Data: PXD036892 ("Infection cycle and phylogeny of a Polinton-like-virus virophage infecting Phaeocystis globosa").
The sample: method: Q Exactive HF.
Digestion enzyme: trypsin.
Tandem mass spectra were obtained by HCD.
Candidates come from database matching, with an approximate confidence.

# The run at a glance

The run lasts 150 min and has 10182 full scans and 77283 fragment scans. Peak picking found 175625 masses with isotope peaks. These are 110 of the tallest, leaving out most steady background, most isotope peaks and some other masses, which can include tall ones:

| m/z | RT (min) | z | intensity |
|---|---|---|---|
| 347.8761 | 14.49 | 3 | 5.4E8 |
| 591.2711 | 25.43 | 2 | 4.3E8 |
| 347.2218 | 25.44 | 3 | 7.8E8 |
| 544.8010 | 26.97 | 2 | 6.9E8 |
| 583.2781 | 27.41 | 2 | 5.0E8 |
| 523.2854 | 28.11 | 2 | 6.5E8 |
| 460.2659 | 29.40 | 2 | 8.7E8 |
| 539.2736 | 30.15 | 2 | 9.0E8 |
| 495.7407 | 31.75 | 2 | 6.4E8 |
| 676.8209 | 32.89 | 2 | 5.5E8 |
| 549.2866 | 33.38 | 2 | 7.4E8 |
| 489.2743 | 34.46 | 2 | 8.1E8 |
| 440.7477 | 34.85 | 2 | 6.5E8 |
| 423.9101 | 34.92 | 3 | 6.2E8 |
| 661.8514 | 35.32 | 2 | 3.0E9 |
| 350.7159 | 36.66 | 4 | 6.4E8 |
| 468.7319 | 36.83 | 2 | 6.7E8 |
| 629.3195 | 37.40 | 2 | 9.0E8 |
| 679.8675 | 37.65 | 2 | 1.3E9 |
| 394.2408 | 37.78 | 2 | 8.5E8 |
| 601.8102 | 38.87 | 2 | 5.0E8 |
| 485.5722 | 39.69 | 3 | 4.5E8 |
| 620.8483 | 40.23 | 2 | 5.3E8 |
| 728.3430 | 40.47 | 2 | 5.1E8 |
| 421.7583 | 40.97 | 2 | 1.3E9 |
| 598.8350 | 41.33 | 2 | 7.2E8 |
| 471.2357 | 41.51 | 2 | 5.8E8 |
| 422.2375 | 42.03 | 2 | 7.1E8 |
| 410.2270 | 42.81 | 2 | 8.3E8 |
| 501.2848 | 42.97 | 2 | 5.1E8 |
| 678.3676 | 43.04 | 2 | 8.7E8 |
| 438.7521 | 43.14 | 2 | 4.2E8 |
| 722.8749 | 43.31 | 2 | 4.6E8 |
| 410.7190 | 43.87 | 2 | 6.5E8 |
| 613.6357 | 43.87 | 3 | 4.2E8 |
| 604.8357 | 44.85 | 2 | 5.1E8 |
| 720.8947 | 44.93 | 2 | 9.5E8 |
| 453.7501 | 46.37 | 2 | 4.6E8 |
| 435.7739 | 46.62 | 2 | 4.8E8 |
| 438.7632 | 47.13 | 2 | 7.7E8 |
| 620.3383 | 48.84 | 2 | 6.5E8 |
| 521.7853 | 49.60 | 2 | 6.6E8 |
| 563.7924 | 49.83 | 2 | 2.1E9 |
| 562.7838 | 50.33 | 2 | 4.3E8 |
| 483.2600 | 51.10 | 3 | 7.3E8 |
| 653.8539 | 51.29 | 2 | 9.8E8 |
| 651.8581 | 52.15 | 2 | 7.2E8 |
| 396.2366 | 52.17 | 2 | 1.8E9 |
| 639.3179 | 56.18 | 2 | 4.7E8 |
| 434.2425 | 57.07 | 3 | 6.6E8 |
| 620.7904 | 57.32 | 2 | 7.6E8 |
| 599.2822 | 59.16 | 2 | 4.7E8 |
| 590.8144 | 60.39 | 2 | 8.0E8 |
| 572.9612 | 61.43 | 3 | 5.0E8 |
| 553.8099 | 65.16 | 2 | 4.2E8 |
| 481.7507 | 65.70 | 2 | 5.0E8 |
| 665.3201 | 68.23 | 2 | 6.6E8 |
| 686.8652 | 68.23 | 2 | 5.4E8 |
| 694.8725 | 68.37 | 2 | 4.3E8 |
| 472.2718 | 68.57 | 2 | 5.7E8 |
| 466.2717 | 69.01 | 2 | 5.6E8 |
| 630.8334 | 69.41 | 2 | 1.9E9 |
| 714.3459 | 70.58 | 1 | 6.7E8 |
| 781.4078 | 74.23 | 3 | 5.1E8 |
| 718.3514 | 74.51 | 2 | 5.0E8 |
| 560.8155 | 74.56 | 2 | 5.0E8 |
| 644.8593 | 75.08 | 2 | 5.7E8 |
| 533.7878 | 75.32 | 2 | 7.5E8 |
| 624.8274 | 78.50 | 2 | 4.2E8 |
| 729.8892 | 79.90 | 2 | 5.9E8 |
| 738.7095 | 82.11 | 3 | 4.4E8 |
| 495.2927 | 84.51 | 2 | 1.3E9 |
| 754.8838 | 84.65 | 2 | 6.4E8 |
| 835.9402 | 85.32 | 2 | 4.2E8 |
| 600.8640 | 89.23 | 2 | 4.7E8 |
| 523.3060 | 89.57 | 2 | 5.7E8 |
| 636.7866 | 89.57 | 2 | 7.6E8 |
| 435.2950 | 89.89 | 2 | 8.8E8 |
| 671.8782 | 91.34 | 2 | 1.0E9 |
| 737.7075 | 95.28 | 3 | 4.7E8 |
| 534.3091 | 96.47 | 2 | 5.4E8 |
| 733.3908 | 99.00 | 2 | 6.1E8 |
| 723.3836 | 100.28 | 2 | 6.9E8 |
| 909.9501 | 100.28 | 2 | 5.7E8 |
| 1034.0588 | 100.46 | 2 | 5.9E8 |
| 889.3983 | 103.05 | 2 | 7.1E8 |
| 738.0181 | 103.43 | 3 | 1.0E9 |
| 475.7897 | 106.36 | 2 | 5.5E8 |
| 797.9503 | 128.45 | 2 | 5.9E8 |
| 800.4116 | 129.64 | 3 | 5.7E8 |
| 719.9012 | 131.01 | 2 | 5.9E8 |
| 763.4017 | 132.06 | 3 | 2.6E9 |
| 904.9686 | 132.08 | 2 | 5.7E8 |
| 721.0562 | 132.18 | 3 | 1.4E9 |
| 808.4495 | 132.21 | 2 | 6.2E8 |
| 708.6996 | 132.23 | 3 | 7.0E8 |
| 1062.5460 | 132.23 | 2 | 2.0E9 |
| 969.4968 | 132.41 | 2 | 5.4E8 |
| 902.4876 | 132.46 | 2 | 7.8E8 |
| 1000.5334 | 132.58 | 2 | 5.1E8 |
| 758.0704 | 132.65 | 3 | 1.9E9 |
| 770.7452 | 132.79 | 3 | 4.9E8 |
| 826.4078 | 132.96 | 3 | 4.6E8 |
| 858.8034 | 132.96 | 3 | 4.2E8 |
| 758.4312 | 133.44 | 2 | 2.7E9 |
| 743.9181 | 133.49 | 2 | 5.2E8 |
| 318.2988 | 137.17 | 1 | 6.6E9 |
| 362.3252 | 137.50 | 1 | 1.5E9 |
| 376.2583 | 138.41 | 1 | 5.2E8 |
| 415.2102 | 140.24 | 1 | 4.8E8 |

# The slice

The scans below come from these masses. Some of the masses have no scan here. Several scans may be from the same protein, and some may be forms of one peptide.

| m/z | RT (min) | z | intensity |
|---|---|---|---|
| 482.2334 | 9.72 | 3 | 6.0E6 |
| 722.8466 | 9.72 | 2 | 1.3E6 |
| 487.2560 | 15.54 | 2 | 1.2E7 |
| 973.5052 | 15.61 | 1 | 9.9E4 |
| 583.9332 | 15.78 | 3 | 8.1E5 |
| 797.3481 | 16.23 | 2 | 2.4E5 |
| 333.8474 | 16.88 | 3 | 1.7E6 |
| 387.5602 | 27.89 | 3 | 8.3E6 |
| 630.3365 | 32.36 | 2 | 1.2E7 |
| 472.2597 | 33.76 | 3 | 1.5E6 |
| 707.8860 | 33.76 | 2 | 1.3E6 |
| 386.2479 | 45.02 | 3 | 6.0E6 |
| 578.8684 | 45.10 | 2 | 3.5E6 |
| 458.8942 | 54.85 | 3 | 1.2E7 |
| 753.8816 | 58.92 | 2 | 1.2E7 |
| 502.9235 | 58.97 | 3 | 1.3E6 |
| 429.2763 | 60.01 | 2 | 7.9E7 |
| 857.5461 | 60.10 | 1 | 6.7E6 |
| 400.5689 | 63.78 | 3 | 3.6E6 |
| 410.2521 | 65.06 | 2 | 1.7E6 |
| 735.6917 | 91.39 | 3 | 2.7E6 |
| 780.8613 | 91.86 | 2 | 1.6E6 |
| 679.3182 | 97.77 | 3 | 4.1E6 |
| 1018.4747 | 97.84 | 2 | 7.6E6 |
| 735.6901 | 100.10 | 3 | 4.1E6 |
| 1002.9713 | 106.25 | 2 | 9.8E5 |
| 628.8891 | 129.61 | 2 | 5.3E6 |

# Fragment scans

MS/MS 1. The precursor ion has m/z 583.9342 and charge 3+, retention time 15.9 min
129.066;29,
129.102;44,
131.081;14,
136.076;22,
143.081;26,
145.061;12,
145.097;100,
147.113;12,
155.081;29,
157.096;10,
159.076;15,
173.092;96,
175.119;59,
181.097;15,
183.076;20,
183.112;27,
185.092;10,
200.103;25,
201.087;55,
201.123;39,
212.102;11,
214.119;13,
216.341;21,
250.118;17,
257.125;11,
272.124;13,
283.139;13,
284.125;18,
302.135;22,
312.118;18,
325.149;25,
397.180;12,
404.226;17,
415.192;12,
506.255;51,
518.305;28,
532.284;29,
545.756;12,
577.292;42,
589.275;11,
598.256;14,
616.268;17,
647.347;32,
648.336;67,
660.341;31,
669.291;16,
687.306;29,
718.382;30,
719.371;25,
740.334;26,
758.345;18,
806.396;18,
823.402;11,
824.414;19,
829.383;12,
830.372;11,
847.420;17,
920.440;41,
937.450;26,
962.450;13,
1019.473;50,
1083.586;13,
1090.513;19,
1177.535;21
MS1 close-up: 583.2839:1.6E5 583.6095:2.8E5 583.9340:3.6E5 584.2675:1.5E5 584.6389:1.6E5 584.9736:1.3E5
ID: no peptide assigned

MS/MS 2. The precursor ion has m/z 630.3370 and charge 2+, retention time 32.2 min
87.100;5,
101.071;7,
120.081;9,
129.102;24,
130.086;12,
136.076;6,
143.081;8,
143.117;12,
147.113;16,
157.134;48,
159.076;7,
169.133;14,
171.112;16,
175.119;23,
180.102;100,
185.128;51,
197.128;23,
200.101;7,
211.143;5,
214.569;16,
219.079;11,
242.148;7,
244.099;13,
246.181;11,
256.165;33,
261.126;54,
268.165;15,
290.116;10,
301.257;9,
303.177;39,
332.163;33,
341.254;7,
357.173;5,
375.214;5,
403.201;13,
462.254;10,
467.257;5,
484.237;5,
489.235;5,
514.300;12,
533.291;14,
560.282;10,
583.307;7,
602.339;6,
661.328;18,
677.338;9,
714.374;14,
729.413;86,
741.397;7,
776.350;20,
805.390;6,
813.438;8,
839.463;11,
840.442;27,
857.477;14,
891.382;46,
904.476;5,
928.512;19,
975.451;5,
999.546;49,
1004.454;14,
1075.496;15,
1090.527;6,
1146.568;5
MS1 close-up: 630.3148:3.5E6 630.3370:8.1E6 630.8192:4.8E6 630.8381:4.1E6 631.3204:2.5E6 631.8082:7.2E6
ID: LM[Oxidation]AAQPVASEVK
Conf.: 0.99
From: Uncharacterized protein (PANT1444_LOCUS13363, A0A7S0HQT4, Phaeocystis antarctica)
Fragment annotation: y7 (729.41), b2 (261.13), y10 (999.55), b3 (332.16), y8-NH3 (840.44), y1-H2O (129.10), b2-CH4SO (197.13), y9 (928.51), y1 (147.11), b3-CH4SO (268.17), y8 (857.48), y5 (533.29), b4 (403.20), y1-NH3 (130.09), y8-H2O (839.46), y2 (246.18), y4 (462.25), internal M[Oxidation]AA (290.12), imm. Q (101.07), internal PVASEV (583.31), internal PVASE (484.24)

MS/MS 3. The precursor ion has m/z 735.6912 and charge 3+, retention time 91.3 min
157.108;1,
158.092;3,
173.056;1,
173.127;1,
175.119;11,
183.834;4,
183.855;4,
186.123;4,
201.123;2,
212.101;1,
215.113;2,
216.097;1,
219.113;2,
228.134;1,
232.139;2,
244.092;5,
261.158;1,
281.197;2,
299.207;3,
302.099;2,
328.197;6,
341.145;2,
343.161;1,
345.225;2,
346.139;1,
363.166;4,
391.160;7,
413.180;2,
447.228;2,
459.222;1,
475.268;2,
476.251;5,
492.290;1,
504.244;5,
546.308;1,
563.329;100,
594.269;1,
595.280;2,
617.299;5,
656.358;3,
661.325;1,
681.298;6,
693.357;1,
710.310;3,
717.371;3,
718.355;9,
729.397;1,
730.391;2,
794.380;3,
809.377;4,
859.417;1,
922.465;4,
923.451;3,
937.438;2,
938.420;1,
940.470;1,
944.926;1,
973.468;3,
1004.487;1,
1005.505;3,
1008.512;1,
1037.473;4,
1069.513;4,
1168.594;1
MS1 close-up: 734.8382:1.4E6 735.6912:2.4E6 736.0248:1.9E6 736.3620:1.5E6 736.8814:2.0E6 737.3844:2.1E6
ID: GKIW[Oxidation]LDPNEVNEISM[Oxidation]ANSR
Conf.: 0.70
From: Ribosomal protein L19 (PANT1444_LOCUS13713, A0A7S0HT99, Phaeocystis antarctica), if the peptide is right
Fragment annotation: y1 (175.12), y6 (681.30), y6-CH4SO (617.30), b9 (1069.51), b8-H2O (922.47), b2 (186.12), y9 (1037.47), y1-NH3 (158.09), y9-CH4SO (973.47), b8-NH3 (923.45), y7 (794.38), b3 (299.21), y4-H2O^2 (215.11), b3-H2O (281.20), y4 (447.23), internal PNE (341.15), b6 (729.40), internal NEV (343.16), y5 (594.27), b10 (1168.59), y1-H2O (157.11), y16-H2O^2 (944.93), b8 (940.47)

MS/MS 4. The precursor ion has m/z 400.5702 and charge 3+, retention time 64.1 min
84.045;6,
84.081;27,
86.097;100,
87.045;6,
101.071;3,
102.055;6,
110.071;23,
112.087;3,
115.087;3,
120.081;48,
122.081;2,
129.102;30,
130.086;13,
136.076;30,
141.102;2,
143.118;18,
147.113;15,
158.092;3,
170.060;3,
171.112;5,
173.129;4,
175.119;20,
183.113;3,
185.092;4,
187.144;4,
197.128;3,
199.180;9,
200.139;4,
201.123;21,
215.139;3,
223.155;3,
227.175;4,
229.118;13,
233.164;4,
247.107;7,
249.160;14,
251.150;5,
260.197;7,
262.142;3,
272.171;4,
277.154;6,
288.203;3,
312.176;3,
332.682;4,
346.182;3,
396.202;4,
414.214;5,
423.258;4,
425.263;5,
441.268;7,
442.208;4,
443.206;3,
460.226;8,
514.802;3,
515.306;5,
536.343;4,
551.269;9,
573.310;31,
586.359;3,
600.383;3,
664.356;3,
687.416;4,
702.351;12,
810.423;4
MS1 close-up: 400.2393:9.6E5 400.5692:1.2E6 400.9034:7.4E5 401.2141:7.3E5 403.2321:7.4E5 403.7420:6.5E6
ID: HLYHILYLK
Conf.: 0.99
From: Ribosomal protein L19 (PANT1444_LOCUS13713, A0A7S0HT99, Phaeocystis antarctica)
Fragment annotation: imm. L/I (86.10), imm. Y (136.08), y1-H2O (129.10), imm. K-NH3 (84.08), imm. H (110.07), y1 (147.11), y1-NH3 (130.09), b4 (551.27), y2 (260.20), b3 (414.21), b2 (251.15), y4 (536.34), b5^2 (332.68), b3-H2O (396.20), y3 (423.26), a2 (223.16), b5 (664.36)

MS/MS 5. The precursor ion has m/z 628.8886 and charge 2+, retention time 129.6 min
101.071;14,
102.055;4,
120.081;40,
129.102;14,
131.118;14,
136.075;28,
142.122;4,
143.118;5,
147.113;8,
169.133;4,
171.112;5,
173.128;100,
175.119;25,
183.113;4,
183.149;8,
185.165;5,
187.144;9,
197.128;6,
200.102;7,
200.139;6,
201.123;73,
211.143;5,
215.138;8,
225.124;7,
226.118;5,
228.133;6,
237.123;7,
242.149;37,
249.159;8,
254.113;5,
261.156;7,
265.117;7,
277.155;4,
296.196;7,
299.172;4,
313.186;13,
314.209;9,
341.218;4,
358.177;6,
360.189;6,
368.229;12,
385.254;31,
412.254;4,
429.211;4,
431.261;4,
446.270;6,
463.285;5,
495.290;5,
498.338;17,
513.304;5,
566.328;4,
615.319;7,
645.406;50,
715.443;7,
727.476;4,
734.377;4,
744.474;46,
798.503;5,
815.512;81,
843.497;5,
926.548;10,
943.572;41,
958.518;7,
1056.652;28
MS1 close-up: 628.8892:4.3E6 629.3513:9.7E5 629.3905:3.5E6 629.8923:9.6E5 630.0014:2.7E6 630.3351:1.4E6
ID: TVLQAVFLPLR
Conf.: 0.99
From: Uncharacterized protein (PANT1444_LOCUS20241, A0A7S0I3U3, Phaeocystis antarctica)
Fragment annotation: a2 (173.13), y7 (815.51), b2 (201.12), y5 (645.41), y6 (744.47), y8 (943.57), imm. F (120.08), internal LQ (242.15), y3 (385.25), y9 (1056.65), y1 (175.12), y4 (498.34), imm. Q (101.07), internal LQA (313.19), y3-NH3 (368.23), y8-NH3 (926.55), b3 (314.21), internal LP-CO (183.15), internal QA (200.10), b3-H2O (296.20), internal AV-CO (143.12), internal LP (211.14), b5 (513.30), internal AV (171.11), b5-H2O (495.29), internal VLQ (341.22), internal VLQA (412.25), internal QAV (299.17), b2-H2O (183.11), internal AVFL (431.26)

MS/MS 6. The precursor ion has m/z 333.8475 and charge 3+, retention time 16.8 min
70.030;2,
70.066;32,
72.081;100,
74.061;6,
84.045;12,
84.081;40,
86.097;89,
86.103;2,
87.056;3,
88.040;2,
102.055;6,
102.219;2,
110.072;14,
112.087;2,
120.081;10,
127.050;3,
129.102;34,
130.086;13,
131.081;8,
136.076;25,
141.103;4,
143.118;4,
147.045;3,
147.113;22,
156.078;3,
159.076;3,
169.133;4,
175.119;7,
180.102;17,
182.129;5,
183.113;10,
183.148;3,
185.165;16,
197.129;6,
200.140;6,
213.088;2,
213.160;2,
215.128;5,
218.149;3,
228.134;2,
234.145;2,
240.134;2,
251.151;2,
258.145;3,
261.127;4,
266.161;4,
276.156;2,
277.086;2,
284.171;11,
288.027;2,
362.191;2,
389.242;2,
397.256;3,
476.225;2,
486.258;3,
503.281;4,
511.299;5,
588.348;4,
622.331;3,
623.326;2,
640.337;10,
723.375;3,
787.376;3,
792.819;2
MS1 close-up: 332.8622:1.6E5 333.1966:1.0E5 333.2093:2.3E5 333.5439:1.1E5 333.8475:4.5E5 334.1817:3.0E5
ID: VLM[Oxidation]ENIHK
Conf.: 0.99
From: Ribosomal protein L19 (PANT1444_LOCUS13713, A0A7S0HT99, Phaeocystis antarctica)
Fragment annotation: imm. V (72.08), imm. L/I (86.10), imm. K-NH3 (84.08), y1-H2O (129.10), y1 (147.11), a2 (185.17), imm. H (110.07), y1-NH3 (130.09), imm. E-H2O (84.05), y2 (284.17), y5 (640.34), y1^2 (74.06), internal NI-CO (200.14), imm. E (102.06), y4 (511.30), y2-H2O (266.16), internal LM[Oxidation] (261.13), y6 (787.38), imm. N (87.06), y3 (397.26), y5-H2O (622.33), y6-CH4SO (723.38), internal NI (228.13), internal IH (251.15), b2 (213.16), internal M[Oxidation]E (277.09)

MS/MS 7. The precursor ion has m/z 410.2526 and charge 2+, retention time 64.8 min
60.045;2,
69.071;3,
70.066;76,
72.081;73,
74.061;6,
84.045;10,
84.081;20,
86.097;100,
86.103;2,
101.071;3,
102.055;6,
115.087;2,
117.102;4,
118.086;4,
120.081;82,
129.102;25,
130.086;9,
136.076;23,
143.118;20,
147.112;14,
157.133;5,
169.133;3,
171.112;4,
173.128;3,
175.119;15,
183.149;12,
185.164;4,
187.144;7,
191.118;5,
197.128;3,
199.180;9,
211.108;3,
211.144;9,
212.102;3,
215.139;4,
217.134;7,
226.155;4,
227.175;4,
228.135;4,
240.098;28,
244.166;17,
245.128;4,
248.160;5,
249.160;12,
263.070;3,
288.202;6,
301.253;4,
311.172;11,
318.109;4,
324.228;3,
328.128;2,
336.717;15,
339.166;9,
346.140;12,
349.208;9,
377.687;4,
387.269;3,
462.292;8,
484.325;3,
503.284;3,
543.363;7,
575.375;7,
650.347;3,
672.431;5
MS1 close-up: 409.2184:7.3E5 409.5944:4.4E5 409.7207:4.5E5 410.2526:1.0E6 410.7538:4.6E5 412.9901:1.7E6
ID: FPLLTTK
Conf.: 0.99
From: Bifunctional dihydrofolate reductase-thymidylate synthase (PANT1444_LOCUS18158, A0A7S0NCI7, Phaeocystis antarctica)
Fragment annotation: imm. L/I (86.10), imm. F (120.08), imm. P (70.07), y1-H2O (129.10), imm. K-NH3 (84.08), y6^2 (336.72), y1 (147.11), internal PL-CO (183.15), y3 (349.21), internal LL-CO (199.18), y1-NH3 (130.09), internal PL (211.14), y4 (462.29), y5 (575.38), internal LT-CO (187.14), a2 (217.13), imm. T (74.06), y2 (248.16), y6 (672.43), b2 (245.13), internal LT (215.14), internal LL (227.18), internal PLL (324.23), internal LT-H2O (197.13)

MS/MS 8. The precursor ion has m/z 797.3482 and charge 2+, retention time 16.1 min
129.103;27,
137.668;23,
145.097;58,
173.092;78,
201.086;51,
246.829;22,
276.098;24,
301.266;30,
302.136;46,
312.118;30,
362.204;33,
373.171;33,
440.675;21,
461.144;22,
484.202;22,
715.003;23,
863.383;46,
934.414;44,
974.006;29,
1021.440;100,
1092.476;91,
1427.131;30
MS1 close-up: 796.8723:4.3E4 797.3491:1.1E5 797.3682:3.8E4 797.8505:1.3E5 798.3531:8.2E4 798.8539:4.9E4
ID: unidentified

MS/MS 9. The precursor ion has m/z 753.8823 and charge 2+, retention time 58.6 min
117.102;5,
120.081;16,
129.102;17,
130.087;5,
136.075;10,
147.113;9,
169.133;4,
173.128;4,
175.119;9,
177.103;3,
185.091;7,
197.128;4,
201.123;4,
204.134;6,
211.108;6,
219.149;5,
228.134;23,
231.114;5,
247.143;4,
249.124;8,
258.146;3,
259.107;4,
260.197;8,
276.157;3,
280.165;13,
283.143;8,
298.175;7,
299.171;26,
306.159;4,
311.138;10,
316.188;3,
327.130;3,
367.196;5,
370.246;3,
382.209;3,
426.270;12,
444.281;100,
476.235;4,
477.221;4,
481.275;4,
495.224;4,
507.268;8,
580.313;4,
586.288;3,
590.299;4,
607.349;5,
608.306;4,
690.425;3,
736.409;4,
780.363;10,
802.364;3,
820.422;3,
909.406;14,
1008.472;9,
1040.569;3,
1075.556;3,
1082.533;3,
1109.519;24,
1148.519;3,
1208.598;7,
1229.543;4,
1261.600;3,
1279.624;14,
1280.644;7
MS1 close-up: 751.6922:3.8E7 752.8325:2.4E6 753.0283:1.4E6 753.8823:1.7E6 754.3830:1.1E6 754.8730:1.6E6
ID: VQAVTVEGTDFANR
Conf.: 0.99
From: Uncharacterized protein (PANT1444_LOCUS19602, A0A6T7TWZ9, Phaeocystis antarctica)
Fragment annotation: b3 (299.17), y10 (1109.52), b2 (228.13), imm. F (120.08), y8 (909.41), y12 (1279.62), y7 (780.36), y9 (1008.47), y1 (175.12), y4 (507.27), y11 (1208.60), b2-NH3 (211.11), b5-H2O (481.28)

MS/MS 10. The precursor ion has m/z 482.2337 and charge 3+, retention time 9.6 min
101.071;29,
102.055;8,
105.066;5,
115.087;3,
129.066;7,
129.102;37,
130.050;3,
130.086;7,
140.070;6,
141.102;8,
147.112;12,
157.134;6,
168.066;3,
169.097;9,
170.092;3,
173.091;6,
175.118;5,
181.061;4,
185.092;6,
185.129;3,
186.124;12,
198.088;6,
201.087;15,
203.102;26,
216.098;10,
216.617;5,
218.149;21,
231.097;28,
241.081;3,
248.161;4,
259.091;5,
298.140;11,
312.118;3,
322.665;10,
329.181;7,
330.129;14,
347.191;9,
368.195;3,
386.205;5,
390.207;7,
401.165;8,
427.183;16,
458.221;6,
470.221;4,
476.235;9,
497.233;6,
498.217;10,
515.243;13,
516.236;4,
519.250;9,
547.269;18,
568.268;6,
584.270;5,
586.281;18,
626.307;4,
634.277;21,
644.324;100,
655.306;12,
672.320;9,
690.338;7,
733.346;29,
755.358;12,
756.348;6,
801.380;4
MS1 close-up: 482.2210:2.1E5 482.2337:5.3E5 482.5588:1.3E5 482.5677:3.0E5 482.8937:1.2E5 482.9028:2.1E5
ID: GKAEEASQPAEEAK
Conf.: 0.99
From: Ribosomal protein L19 (PANT1444_LOCUS13713, A0A7S0HT99, Phaeocystis antarctica)
Fragment annotation: y6 (644.32), y1-H2O (129.10), imm. Q (101.07), internal EE-CO (231.10), y2 (218.15), b6 (586.28), y5 (547.27), internal PAEE (427.18), internal AE (201.09), internal AEE (330.13), b5 (515.24), y7-NH3 (755.36), b2 (186.12), b7-H2O (655.31), y1 (147.11), internal PAE (298.14), y6^2 (322.67), b5-NH3 (498.22), internal SQ (216.10), y4 (476.24), y3 (347.19), b2-NH3 (169.10), internal AEEA (401.17), imm. E (102.06), y1-NH3 (130.09), y3-H2O (329.18), internal SQ-H2O (198.09), y4-H2O (458.22), b4-NH3^2 (185.09), b6-H2O (568.27), internal AE-CO (173.09), b5-H2O (497.23), internal EE (259.09), b4 (386.21), b8 (801.38), y6-H2O (626.31), b4-H2O (368.20), internal AEE-H2O (312.12), internal EE-H2O (241.08)

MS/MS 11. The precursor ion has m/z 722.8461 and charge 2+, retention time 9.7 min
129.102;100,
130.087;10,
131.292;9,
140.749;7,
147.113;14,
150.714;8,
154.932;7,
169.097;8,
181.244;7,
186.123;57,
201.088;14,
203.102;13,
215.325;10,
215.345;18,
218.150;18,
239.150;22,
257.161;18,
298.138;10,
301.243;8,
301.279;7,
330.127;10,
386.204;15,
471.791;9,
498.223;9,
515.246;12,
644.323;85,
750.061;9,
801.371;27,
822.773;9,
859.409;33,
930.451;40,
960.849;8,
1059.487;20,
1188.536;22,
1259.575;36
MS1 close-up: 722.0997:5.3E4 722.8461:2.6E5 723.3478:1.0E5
The same neutral mass as scan 10, in a different charge state and at about the same time. Recurring here: scan 10's b2, b4, b5, b8, y1, y2 and y6.
ID: GKAEEASQPAEEAK
Conf.: 0.99
From: Ribosomal protein L19 (PANT1444_LOCUS13713, A0A7S0HT99, Phaeocystis antarctica)
Fragment annotation: y1-H2O (129.10), y6 (644.32), b2 (186.12), y9 (930.45), y12 (1259.58), y8 (859.41), b8 (801.37), y11 (1188.54), b3-H2O (239.15), y10 (1059.49), y2 (218.15), b3 (257.16), b4 (386.20), y1 (147.11), internal AE (201.09), b5 (515.25), internal AEE (330.13), y1-NH3 (130.09), internal PAE (298.14), b5-NH3 (498.22), b2-NH3 (169.10)

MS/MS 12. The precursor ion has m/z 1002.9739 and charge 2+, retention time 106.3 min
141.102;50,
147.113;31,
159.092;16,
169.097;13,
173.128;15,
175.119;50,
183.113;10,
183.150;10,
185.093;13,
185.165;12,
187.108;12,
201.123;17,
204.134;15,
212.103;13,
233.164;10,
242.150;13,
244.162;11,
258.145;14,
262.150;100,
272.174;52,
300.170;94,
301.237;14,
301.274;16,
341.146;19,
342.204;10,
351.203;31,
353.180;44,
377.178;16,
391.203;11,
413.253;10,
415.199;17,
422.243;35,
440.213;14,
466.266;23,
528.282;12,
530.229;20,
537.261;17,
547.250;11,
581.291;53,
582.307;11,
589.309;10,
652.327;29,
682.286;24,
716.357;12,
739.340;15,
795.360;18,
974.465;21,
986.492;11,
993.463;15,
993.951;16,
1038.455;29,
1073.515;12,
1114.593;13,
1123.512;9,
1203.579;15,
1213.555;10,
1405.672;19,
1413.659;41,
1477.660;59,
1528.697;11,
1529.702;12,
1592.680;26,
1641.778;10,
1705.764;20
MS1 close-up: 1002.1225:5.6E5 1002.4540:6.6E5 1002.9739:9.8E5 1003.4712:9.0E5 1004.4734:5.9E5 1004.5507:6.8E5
ID: IWLDPNEVNEISM[Oxidation]AN[Deamidated]SR
Conf.: 0.99
From: Ribosomal protein L19 (PANT1444_LOCUS13713, A0A7S0HT99, Phaeocystis antarctica)
Fragment annotation: y2 (262.15), b2 (300.17), y13 (1477.66), a2 (272.17), y1 (175.12), y13-CH4SO (1413.66), y9 (1038.46), y14 (1592.68), y6 (682.29), y15 (1705.76), internal PNE (341.15), y7 (795.36), internal WLD (415.20), imm. W (159.09), p-H2O^2 (993.95), y3 (377.18), y13^2 (739.34), internal LDPN (440.21), b4 (528.28), y10-CH4SO (1073.52), y15-CH4SO (1641.78), b3 (413.25)

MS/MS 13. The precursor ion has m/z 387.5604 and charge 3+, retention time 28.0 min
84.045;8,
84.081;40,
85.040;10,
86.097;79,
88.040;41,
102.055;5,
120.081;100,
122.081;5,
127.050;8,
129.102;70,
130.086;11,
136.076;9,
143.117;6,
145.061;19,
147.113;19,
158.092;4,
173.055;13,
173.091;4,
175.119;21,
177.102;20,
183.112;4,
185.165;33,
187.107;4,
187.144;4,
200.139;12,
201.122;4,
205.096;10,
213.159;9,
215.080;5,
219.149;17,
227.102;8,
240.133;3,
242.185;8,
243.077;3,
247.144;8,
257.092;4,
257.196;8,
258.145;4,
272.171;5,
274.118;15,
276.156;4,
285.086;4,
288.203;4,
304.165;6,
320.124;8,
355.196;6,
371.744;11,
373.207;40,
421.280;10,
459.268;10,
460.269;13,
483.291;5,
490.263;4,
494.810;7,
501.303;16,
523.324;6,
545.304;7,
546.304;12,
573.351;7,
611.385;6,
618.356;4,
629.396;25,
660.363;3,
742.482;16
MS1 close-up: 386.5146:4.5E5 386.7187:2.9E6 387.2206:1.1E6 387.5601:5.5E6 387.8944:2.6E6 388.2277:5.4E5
ID: DGFVIKKPEK
Conf.: 0.99
From: Ribosomal protein L19 (PANT1444_LOCUS13713, A0A7S0HT99, Phaeocystis antarctica)
Fragment annotation: imm. F (120.08), imm. L/I (86.10), y1-H2O (129.10), a1 (88.04), y3 (373.21), imm. K-NH3 (84.08), internal VI-CO (185.17), y5 (629.40), internal GF-CO (177.10), a2 (145.06), y1 (147.11), internal FV-CO (219.15), y4 (501.30), y6 (742.48), b2 (173.06), y1-NH3 (130.09), y6^2 (371.74), y7^2 (421.28), internal GF (205.10), internal VI (213.16), b3 (320.12), internal IK (242.19), internal FV (247.14), imm. E-H2O (84.05), internal PE (227.10), internal KK (257.20), y8^2 (494.81), internal GFV (304.17), y9^2 (523.32), y5-H2O (611.39), y3-H2O (355.20), imm. E (102.06), y4-H2O (483.29), y2-H2O (258.15), y3^2 (187.11), y2 (276.16)

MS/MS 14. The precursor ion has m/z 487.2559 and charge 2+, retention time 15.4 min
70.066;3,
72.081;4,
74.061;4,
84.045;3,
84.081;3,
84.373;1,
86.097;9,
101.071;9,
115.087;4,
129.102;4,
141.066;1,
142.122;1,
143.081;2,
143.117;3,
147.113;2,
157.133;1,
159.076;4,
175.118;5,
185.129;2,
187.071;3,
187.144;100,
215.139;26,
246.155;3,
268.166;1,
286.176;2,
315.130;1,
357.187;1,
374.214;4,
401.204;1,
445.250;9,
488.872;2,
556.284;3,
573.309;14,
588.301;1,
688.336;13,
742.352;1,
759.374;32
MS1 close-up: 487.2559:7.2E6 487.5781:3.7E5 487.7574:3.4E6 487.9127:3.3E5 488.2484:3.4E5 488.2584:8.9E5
ID: TLADQAQAR
Conf.: 0.98
From: Ribosomal protein L19 (PANT1444_LOCUS13713, A0A7S0HT99, Phaeocystis antarctica)
Fragment annotation: a2 (187.14), y7 (759.37), b2 (215.14), y5 (573.31), y6 (688.34), imm. L/I (86.10), imm. Q (101.07), y4 (445.25), y1 (175.12), a1 (74.06), y3 (374.21), internal AD-CO (159.08), imm. Q-NH3 (84.05), y2 (246.16), internal AD (187.07), y5-NH3 (556.28), b3 (286.18), internal LA (185.13), internal ADQ (315.13), b3-H2O (268.17), b4 (401.20), internal LA-CO (157.13), y7-NH3 (742.35), y3-NH3 (357.19)

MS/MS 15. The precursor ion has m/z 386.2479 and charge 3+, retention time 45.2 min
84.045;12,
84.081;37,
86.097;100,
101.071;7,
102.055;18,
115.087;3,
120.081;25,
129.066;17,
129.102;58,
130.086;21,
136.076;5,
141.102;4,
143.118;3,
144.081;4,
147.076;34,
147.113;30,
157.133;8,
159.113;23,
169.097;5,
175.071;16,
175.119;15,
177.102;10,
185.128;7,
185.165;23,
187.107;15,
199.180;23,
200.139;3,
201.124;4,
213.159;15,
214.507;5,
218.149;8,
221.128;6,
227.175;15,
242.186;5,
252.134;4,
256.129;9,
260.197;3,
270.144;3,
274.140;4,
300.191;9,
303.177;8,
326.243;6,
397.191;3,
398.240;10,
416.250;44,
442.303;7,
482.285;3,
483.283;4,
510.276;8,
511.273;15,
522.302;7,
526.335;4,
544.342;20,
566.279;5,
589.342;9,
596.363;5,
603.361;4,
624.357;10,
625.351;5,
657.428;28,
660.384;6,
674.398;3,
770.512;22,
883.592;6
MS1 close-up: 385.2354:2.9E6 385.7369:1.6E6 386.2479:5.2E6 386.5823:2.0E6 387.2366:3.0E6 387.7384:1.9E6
ID: SSVLLLKPTAK
Conf.: 0.99
From: Uncharacterized protein (PANT1444_LOCUS13363, A0A7S0HQT4, Phaeocystis antarctica)
Fragment annotation: imm. L/I (86.10), y1-H2O (129.10), y4 (416.25), imm. K-NH3 (84.08), a2 (147.08), y1 (147.11), y6 (657.43), internal VL-CO (185.17), internal SV-CO (159.11), internal LL-CO (199.18), y7 (770.51), y1-NH3 (130.09), y5 (544.34), b2 (175.07), internal VL (213.16), internal SV (187.11), internal LL (227.18), y4-H2O (398.24), internal SVL (300.19), b3-H2O (256.13), y2 (218.15), y8^2 (442.30), y8 (883.59), internal VLL (326.24), internal LK (242.19), internal SV-H2O (169.10), y2-NH3 (201.12), b3 (274.14), y5-H2O (526.34), internal PTA-H2O (252.13), internal PTA (270.14), y2-H2O (200.14)

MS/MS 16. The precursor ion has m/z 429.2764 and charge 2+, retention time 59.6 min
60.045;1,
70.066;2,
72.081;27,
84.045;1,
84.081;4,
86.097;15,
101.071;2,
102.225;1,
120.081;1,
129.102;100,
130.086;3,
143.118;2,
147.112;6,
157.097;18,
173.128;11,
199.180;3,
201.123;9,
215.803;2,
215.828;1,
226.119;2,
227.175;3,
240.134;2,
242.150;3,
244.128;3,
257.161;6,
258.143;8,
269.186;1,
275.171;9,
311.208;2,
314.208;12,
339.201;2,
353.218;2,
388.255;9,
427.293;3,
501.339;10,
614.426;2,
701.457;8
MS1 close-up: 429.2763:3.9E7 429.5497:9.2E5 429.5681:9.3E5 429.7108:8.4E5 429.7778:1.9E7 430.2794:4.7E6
ID: GVSLLLQK
Conf.: 0.99
From: Ribosomal protein L19 (PANT1444_LOCUS13713, A0A7S0HT99, Phaeocystis antarctica)
Fragment annotation: a2 (129.10), imm. V (72.08), b2 (157.10), imm. L/I (86.10), internal SLL (314.21), internal SL-CO (173.13), y4 (501.34), internal SL (201.12), y3 (388.26), y2 (275.17), y6 (701.46), y2-NH3 (258.14), y1 (147.11), y2-H2O (257.16), imm. K-NH3 (84.08), b3 (244.13), y1-NH3 (130.09), internal SLLL (427.29), internal LQ (242.15), internal LL (227.18), internal LL-CO (199.18), b3-H2O (226.12), imm. Q (101.07), b4-H2O (339.20), y5 (614.43), imm. S (60.05), imm. Q-NH3 (84.05)

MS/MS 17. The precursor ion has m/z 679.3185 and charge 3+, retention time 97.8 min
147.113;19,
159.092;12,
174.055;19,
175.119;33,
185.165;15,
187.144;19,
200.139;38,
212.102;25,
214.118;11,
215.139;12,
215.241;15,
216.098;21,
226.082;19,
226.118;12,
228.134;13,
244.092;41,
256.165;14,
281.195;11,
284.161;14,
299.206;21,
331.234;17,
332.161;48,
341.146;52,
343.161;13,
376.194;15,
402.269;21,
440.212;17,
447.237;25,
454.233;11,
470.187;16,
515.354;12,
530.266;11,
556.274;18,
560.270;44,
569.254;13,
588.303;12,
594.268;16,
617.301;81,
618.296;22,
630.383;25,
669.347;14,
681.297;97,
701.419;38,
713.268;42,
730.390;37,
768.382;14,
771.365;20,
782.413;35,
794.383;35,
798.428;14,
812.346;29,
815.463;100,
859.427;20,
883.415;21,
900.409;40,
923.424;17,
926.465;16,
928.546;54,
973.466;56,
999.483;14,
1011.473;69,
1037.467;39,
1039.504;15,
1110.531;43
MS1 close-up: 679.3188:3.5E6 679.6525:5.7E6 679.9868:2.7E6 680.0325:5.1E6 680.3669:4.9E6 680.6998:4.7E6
ID: IW[Dioxidation]LDPNEVNEISM[Oxidation]ANSR
Conf.: 0.90
From: Ribosomal protein L19 (PANT1444_LOCUS13713, A0A7S0HT99, Phaeocystis antarctica)
Fragment annotation: y6 (681.30), y6-CH4SO (617.30), y9-CH4SO (973.47), internal PNE (341.15), b2 (332.16), b4 (560.27), b7 (900.41), y9 (1037.47), y7 (794.38), y1 (175.12), y8-CH4SO (859.43), b6 (771.37), internal LDPN (440.21), y8 (923.42), y5 (594.27), y3 (376.19), b8 (999.48), internal NEV (343.16), imm. W (159.09), y5-CH4SO (530.27)

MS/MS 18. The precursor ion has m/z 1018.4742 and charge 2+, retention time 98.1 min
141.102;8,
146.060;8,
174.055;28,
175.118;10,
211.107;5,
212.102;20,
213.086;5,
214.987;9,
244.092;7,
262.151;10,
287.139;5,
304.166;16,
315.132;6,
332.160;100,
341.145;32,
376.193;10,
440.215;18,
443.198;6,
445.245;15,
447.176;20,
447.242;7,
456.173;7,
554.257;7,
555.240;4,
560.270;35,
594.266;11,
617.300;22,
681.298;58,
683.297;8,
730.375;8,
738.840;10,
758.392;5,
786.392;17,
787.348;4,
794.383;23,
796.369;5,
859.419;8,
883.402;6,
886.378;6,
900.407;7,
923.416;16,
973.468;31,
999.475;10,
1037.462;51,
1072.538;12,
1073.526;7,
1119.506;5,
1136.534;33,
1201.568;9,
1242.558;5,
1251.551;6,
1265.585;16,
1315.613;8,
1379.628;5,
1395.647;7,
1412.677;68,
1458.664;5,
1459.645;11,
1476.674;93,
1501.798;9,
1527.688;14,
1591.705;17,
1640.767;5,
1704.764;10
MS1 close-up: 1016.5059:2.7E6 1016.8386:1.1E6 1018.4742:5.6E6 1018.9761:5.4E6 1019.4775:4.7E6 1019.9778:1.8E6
The same neutral mass as scan 17, in a different charge state and at about the same time. The peaks in common include scan 17's b8, y1, y3, y5, y6, y7, y8 and y9.
ID: IW[Dioxidation]LDPNEVNEISM[Oxidation]ANSR
Conf.: 0.90
From: Ribosomal protein L19 (PANT1444_LOCUS13713, A0A7S0HT99, Phaeocystis antarctica)
Fragment annotation: b2 (332.16), y13 (1476.67), y13-CH4SO (1412.68), y6 (681.30), y9 (1037.46), b4 (560.27), y10 (1136.53), internal PNE (341.15), y9-CH4SO (973.47), y7 (794.38), y6-CH4SO (617.30), internal PN (212.10), internal LDPN (440.22), y14 (1591.71), y11 (1265.59), y8 (923.42), a2 (304.17), b3 (445.25), y10-CH4SO (1072.54), y5 (594.27), y13-NH3 (1459.65), y1 (175.12), y13^2 (738.84), y2 (262.15), b8 (999.48), y3 (376.19), y12-CH4SO (1315.61), internal PNEVNE (683.30), b7 (900.41), internal DPNE (456.17), internal NE (244.09), internal PNEVN (554.26), internal DP (213.09), b10 (1242.56), y10-NH3 (1119.51), y13-H2O (1458.66), y12 (1379.63), y14-H2O^2 (787.35)

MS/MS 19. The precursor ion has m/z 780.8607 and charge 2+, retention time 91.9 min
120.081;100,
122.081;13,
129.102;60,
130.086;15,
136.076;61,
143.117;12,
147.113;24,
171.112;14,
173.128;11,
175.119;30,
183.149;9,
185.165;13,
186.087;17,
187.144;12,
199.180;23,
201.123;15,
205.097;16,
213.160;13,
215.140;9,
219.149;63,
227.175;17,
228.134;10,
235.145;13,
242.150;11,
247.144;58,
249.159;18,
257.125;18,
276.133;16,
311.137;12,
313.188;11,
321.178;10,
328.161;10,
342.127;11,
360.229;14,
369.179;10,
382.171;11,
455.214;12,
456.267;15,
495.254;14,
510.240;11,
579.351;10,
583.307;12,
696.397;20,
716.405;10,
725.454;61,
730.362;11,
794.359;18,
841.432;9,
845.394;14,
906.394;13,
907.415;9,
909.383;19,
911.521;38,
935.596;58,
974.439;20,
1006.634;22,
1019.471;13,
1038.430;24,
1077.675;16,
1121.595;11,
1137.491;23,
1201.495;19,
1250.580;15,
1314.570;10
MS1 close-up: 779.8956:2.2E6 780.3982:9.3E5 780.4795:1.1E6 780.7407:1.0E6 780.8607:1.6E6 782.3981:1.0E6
ID: FVLYEDSAQM[Oxidation]WR
Conf.: 0.99
From: Uncharacterized protein (PANT1444_LOCUS19602, A0A6T7TWZ9, Phaeocystis antarctica)
Fragment annotation: imm. F (120.08), a2 (219.15), imm. Y (136.08), b2 (247.14), y1 (175.12), y8 (1038.43), y9-CH4SO (1137.49), y7 (909.38), y9 (1201.50), y6 (794.36), y10-CH4SO (1250.58), y7-CH4SO (845.39), b3 (360.23), y6-CH4SO (730.36), y10 (1314.57), b8-H2O (907.42)

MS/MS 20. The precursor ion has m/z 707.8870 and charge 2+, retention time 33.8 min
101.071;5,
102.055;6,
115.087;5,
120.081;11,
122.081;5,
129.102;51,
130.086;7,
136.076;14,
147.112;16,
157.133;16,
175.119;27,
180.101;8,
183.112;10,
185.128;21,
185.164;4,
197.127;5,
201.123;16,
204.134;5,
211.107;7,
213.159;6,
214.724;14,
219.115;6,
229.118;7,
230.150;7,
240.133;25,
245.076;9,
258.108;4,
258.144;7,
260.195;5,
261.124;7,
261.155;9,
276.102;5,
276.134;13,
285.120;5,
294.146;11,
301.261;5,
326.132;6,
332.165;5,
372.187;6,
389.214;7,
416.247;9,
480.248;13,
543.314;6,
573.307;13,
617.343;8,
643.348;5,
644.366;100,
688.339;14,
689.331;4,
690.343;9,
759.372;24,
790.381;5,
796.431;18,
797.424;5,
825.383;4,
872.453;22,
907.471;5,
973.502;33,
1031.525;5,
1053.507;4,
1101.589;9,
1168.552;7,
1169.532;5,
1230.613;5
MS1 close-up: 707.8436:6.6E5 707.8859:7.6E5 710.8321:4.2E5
Relative to scan 14, the neutral mass is about 441.26 Da heavier. Shared peaks include that scan's y1, y5, y6 and y7.
ID: ALEKTLADQAQAR
Conf.: 0.99
From: Ribosomal protein L19 (PANT1444_LOCUS13713, A0A7S0HT99, Phaeocystis antarctica)
Fragment annotation: y9 (973.50), y1 (175.12), y7 (759.37), y8 (872.45), b2 (185.13), a2 (157.13), y6 (688.34), y5 (573.31), y10 (1101.59), imm. E (102.06), b5 (543.31), imm. Q (101.07)

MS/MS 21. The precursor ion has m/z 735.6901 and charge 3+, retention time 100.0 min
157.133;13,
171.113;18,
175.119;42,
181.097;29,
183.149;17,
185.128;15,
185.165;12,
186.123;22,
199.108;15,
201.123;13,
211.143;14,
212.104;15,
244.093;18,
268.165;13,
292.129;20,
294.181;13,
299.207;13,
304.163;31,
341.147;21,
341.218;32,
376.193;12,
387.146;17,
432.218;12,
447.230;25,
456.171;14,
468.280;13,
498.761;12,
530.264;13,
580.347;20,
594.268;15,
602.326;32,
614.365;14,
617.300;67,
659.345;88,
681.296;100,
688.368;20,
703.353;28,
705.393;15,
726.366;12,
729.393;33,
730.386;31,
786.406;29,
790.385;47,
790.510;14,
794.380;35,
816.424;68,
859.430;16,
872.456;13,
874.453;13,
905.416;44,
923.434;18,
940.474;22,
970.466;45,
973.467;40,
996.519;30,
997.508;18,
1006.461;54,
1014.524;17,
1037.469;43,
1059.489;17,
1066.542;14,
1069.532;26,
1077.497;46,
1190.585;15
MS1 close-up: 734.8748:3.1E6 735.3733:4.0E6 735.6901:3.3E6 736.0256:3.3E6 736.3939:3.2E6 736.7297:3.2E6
Against scan 18, the neutral mass is about 169.11 Da heavier. Shared peaks include scan 18's y1, y3, y5, y6, y7 and y9. Shifted by that mass: scan 18's b3 to 614.37 (b5 here), b4 to 729.39 (b6 here), b7 to 1069.53 (b9 here).
ID: GKIW[Oxidation]LDPNEVNEISM[Oxidation]ANSR
Conf.: 0.75
From: Ribosomal protein L19 (PANT1444_LOCUS13713, A0A7S0HT99, Phaeocystis antarctica), if the peptide is right
Fragment annotation: y6 (681.30), y6-CH4SO (617.30), y8-H2O (905.42), y9 (1037.47), y1 (175.12), y9-CH4SO (973.47), y7 (794.38), b6 (729.39), y7-CH4SO (730.39), b9 (1069.53), y4 (447.23), b2 (186.12), internal PNE (341.15), y8-CH4SO (859.43), y5 (594.27), b5 (614.37), internal DPNE (456.17), b3 (299.21), y5-CH4SO (530.26), y3 (376.19)

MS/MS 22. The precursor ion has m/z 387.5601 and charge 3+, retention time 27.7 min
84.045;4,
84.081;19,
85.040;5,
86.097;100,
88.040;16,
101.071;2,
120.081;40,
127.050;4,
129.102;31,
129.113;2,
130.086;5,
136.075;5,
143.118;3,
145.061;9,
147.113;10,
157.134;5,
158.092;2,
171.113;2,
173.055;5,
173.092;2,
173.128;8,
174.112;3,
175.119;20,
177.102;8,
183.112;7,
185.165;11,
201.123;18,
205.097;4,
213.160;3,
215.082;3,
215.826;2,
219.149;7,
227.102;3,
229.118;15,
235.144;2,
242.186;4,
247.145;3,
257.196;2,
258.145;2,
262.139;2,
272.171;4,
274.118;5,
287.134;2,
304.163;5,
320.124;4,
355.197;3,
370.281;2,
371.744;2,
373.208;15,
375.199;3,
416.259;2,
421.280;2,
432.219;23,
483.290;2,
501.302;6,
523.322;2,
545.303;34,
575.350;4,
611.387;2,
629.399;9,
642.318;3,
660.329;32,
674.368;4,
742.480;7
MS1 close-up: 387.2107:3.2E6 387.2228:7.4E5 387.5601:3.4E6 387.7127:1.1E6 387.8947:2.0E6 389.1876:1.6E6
The same precursor as scan 13 and at about the same time. The peaks in common include that scan's y1, y3, y4, y5, y6, y6^2, y7^2 and y9^2.
ID: DGFVIKKPEK
Conf.: 0.99
From: Ribosomal protein L19 (PANT1444_LOCUS13713, A0A7S0HT99, Phaeocystis antarctica)
Fragment annotation: imm. L/I (86.10), imm. F (120.08), y1-H2O (129.10), imm. K-NH3 (84.08), a1 (88.04), y3 (373.21), internal VI-CO (185.17), y1 (147.11), y5 (629.40), a2 (145.06), internal GF-CO (177.10), internal FV-CO (219.15), y6 (742.48), y4 (501.30), b2 (173.06), internal GFV (304.16), y1-NH3 (130.09), internal GF (205.10), imm. E-H2O (84.05), b3 (320.12), internal IK (242.19), y3-H2O (355.20), internal FV (247.15), internal PE (227.10), internal VI (213.16), y6^2 (371.74), y5-H2O (611.39), internal KK (257.20), y7^2 (421.28), y4-H2O (483.29), internal IKK (370.28), y2-H2O (258.15), y9^2 (523.32)

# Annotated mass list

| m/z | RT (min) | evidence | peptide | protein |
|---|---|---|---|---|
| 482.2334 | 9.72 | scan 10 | GKAEEASQPAEEAK | Ribosomal protein L19 (A0A7S0HT99) |
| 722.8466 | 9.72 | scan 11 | GKAEEASQPAEEAK | Ribosomal protein L19 (A0A7S0HT99) |
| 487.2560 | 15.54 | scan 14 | TLADQAQAR | Ribosomal protein L19 (A0A7S0HT99) |
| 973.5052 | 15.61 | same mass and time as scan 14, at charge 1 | TLADQAQAR | Ribosomal protein L19 (A0A7S0HT99) |
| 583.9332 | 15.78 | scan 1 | unknown | - |
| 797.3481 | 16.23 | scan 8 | unknown | - |
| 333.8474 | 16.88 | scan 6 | VLM[Oxidation]ENIHK | Ribosomal protein L19 (A0A7S0HT99) |
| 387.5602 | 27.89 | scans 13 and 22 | DGFVIKKPEK | Ribosomal protein L19 (A0A7S0HT99) |
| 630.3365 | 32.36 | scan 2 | LM[Oxidation]AAQPVASEVK | Uncharacterized protein (A0A7S0HQT4) |
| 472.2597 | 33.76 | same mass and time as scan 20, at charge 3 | ALEKTLADQAQAR | Ribosomal protein L19 (A0A7S0HT99) |
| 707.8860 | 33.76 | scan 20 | ALEKTLADQAQAR | Ribosomal protein L19 (A0A7S0HT99) |
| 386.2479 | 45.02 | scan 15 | SSVLLLKPTAK | Uncharacterized protein (A0A7S0HQT4) |
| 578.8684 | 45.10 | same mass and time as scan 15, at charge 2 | SSVLLLKPTAK | Uncharacterized protein (A0A7S0HQT4) |
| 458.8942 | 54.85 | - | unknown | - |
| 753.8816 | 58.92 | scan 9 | VQAVTVEGTDFANR | Uncharacterized protein (A0A6T7TWZ9) |
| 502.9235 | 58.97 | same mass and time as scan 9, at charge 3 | VQAVTVEGTDFANR | Uncharacterized protein (A0A6T7TWZ9) |
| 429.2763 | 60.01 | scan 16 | GVSLLLQK | Ribosomal protein L19 (A0A7S0HT99) |
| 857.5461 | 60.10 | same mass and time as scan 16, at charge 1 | GVSLLLQK | Ribosomal protein L19 (A0A7S0HT99) |
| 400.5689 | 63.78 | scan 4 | HLYHILYLK | Ribosomal protein L19 (A0A7S0HT99) |
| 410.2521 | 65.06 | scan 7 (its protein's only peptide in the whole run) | FPLLTTK | Bifunctional dihydrofolate reductase-thymidylate synthase (A0A7S0NCI7) (rests on one peptide) |
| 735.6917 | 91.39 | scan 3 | GKIW[Oxidation]LDPNEVNEISM[Oxidation]ANSR (uncertain) | Ribosomal protein L19 (A0A7S0HT99), if the peptide is right |
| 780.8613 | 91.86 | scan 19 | FVLYEDSAQM[Oxidation]WR | Uncharacterized protein (A0A6T7TWZ9) |
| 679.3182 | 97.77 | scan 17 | IW[Dioxidation]LDPNEVNEISM[Oxidation]ANSR | Ribosomal protein L19 (A0A7S0HT99) |
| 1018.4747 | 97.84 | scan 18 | IW[Dioxidation]LDPNEVNEISM[Oxidation]ANSR | Ribosomal protein L19 (A0A7S0HT99) |
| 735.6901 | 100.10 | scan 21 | GKIW[Oxidation]LDPNEVNEISM[Oxidation]ANSR (uncertain) | Ribosomal protein L19 (A0A7S0HT99), if the peptide is right |
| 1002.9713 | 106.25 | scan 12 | IWLDPNEVNEISM[Oxidation]AN[Deamidated]SR | Ribosomal protein L19 (A0A7S0HT99) |
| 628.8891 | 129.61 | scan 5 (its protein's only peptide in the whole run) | TVLQAVFLPLR | Uncharacterized protein (A0A7S0I3U3) (rests on one peptide) |

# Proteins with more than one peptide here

- Scans 2 and 15: 2 peptides of Uncharacterized protein (PANT1444_LOCUS13363, A0A7S0HQT4, Phaeocystis antarctica). These scans cover residues 127-138 and 298-308 of its 473 residues.
- Scans 4, 6, 10, 11, 12, 13, 14, 16, 17, 18, 20 and 22: 8 peptides of Ribosomal protein L19 (PANT1444_LOCUS13713, A0A7S0HT99, Phaeocystis antarctica). These scans cover residues 2-9, 23-39, 48-57, 119-127, 138-145, 151-163 and 179-192 of its 192 residues. Scans 3 and 21 may belong here too.
- Scans 9 and 19: 2 peptides of Uncharacterized protein (PANT1444_LOCUS19602, A0A6T7TWZ9, Phaeocystis antarctica). These scans cover residues 275-300 of its 354 residues.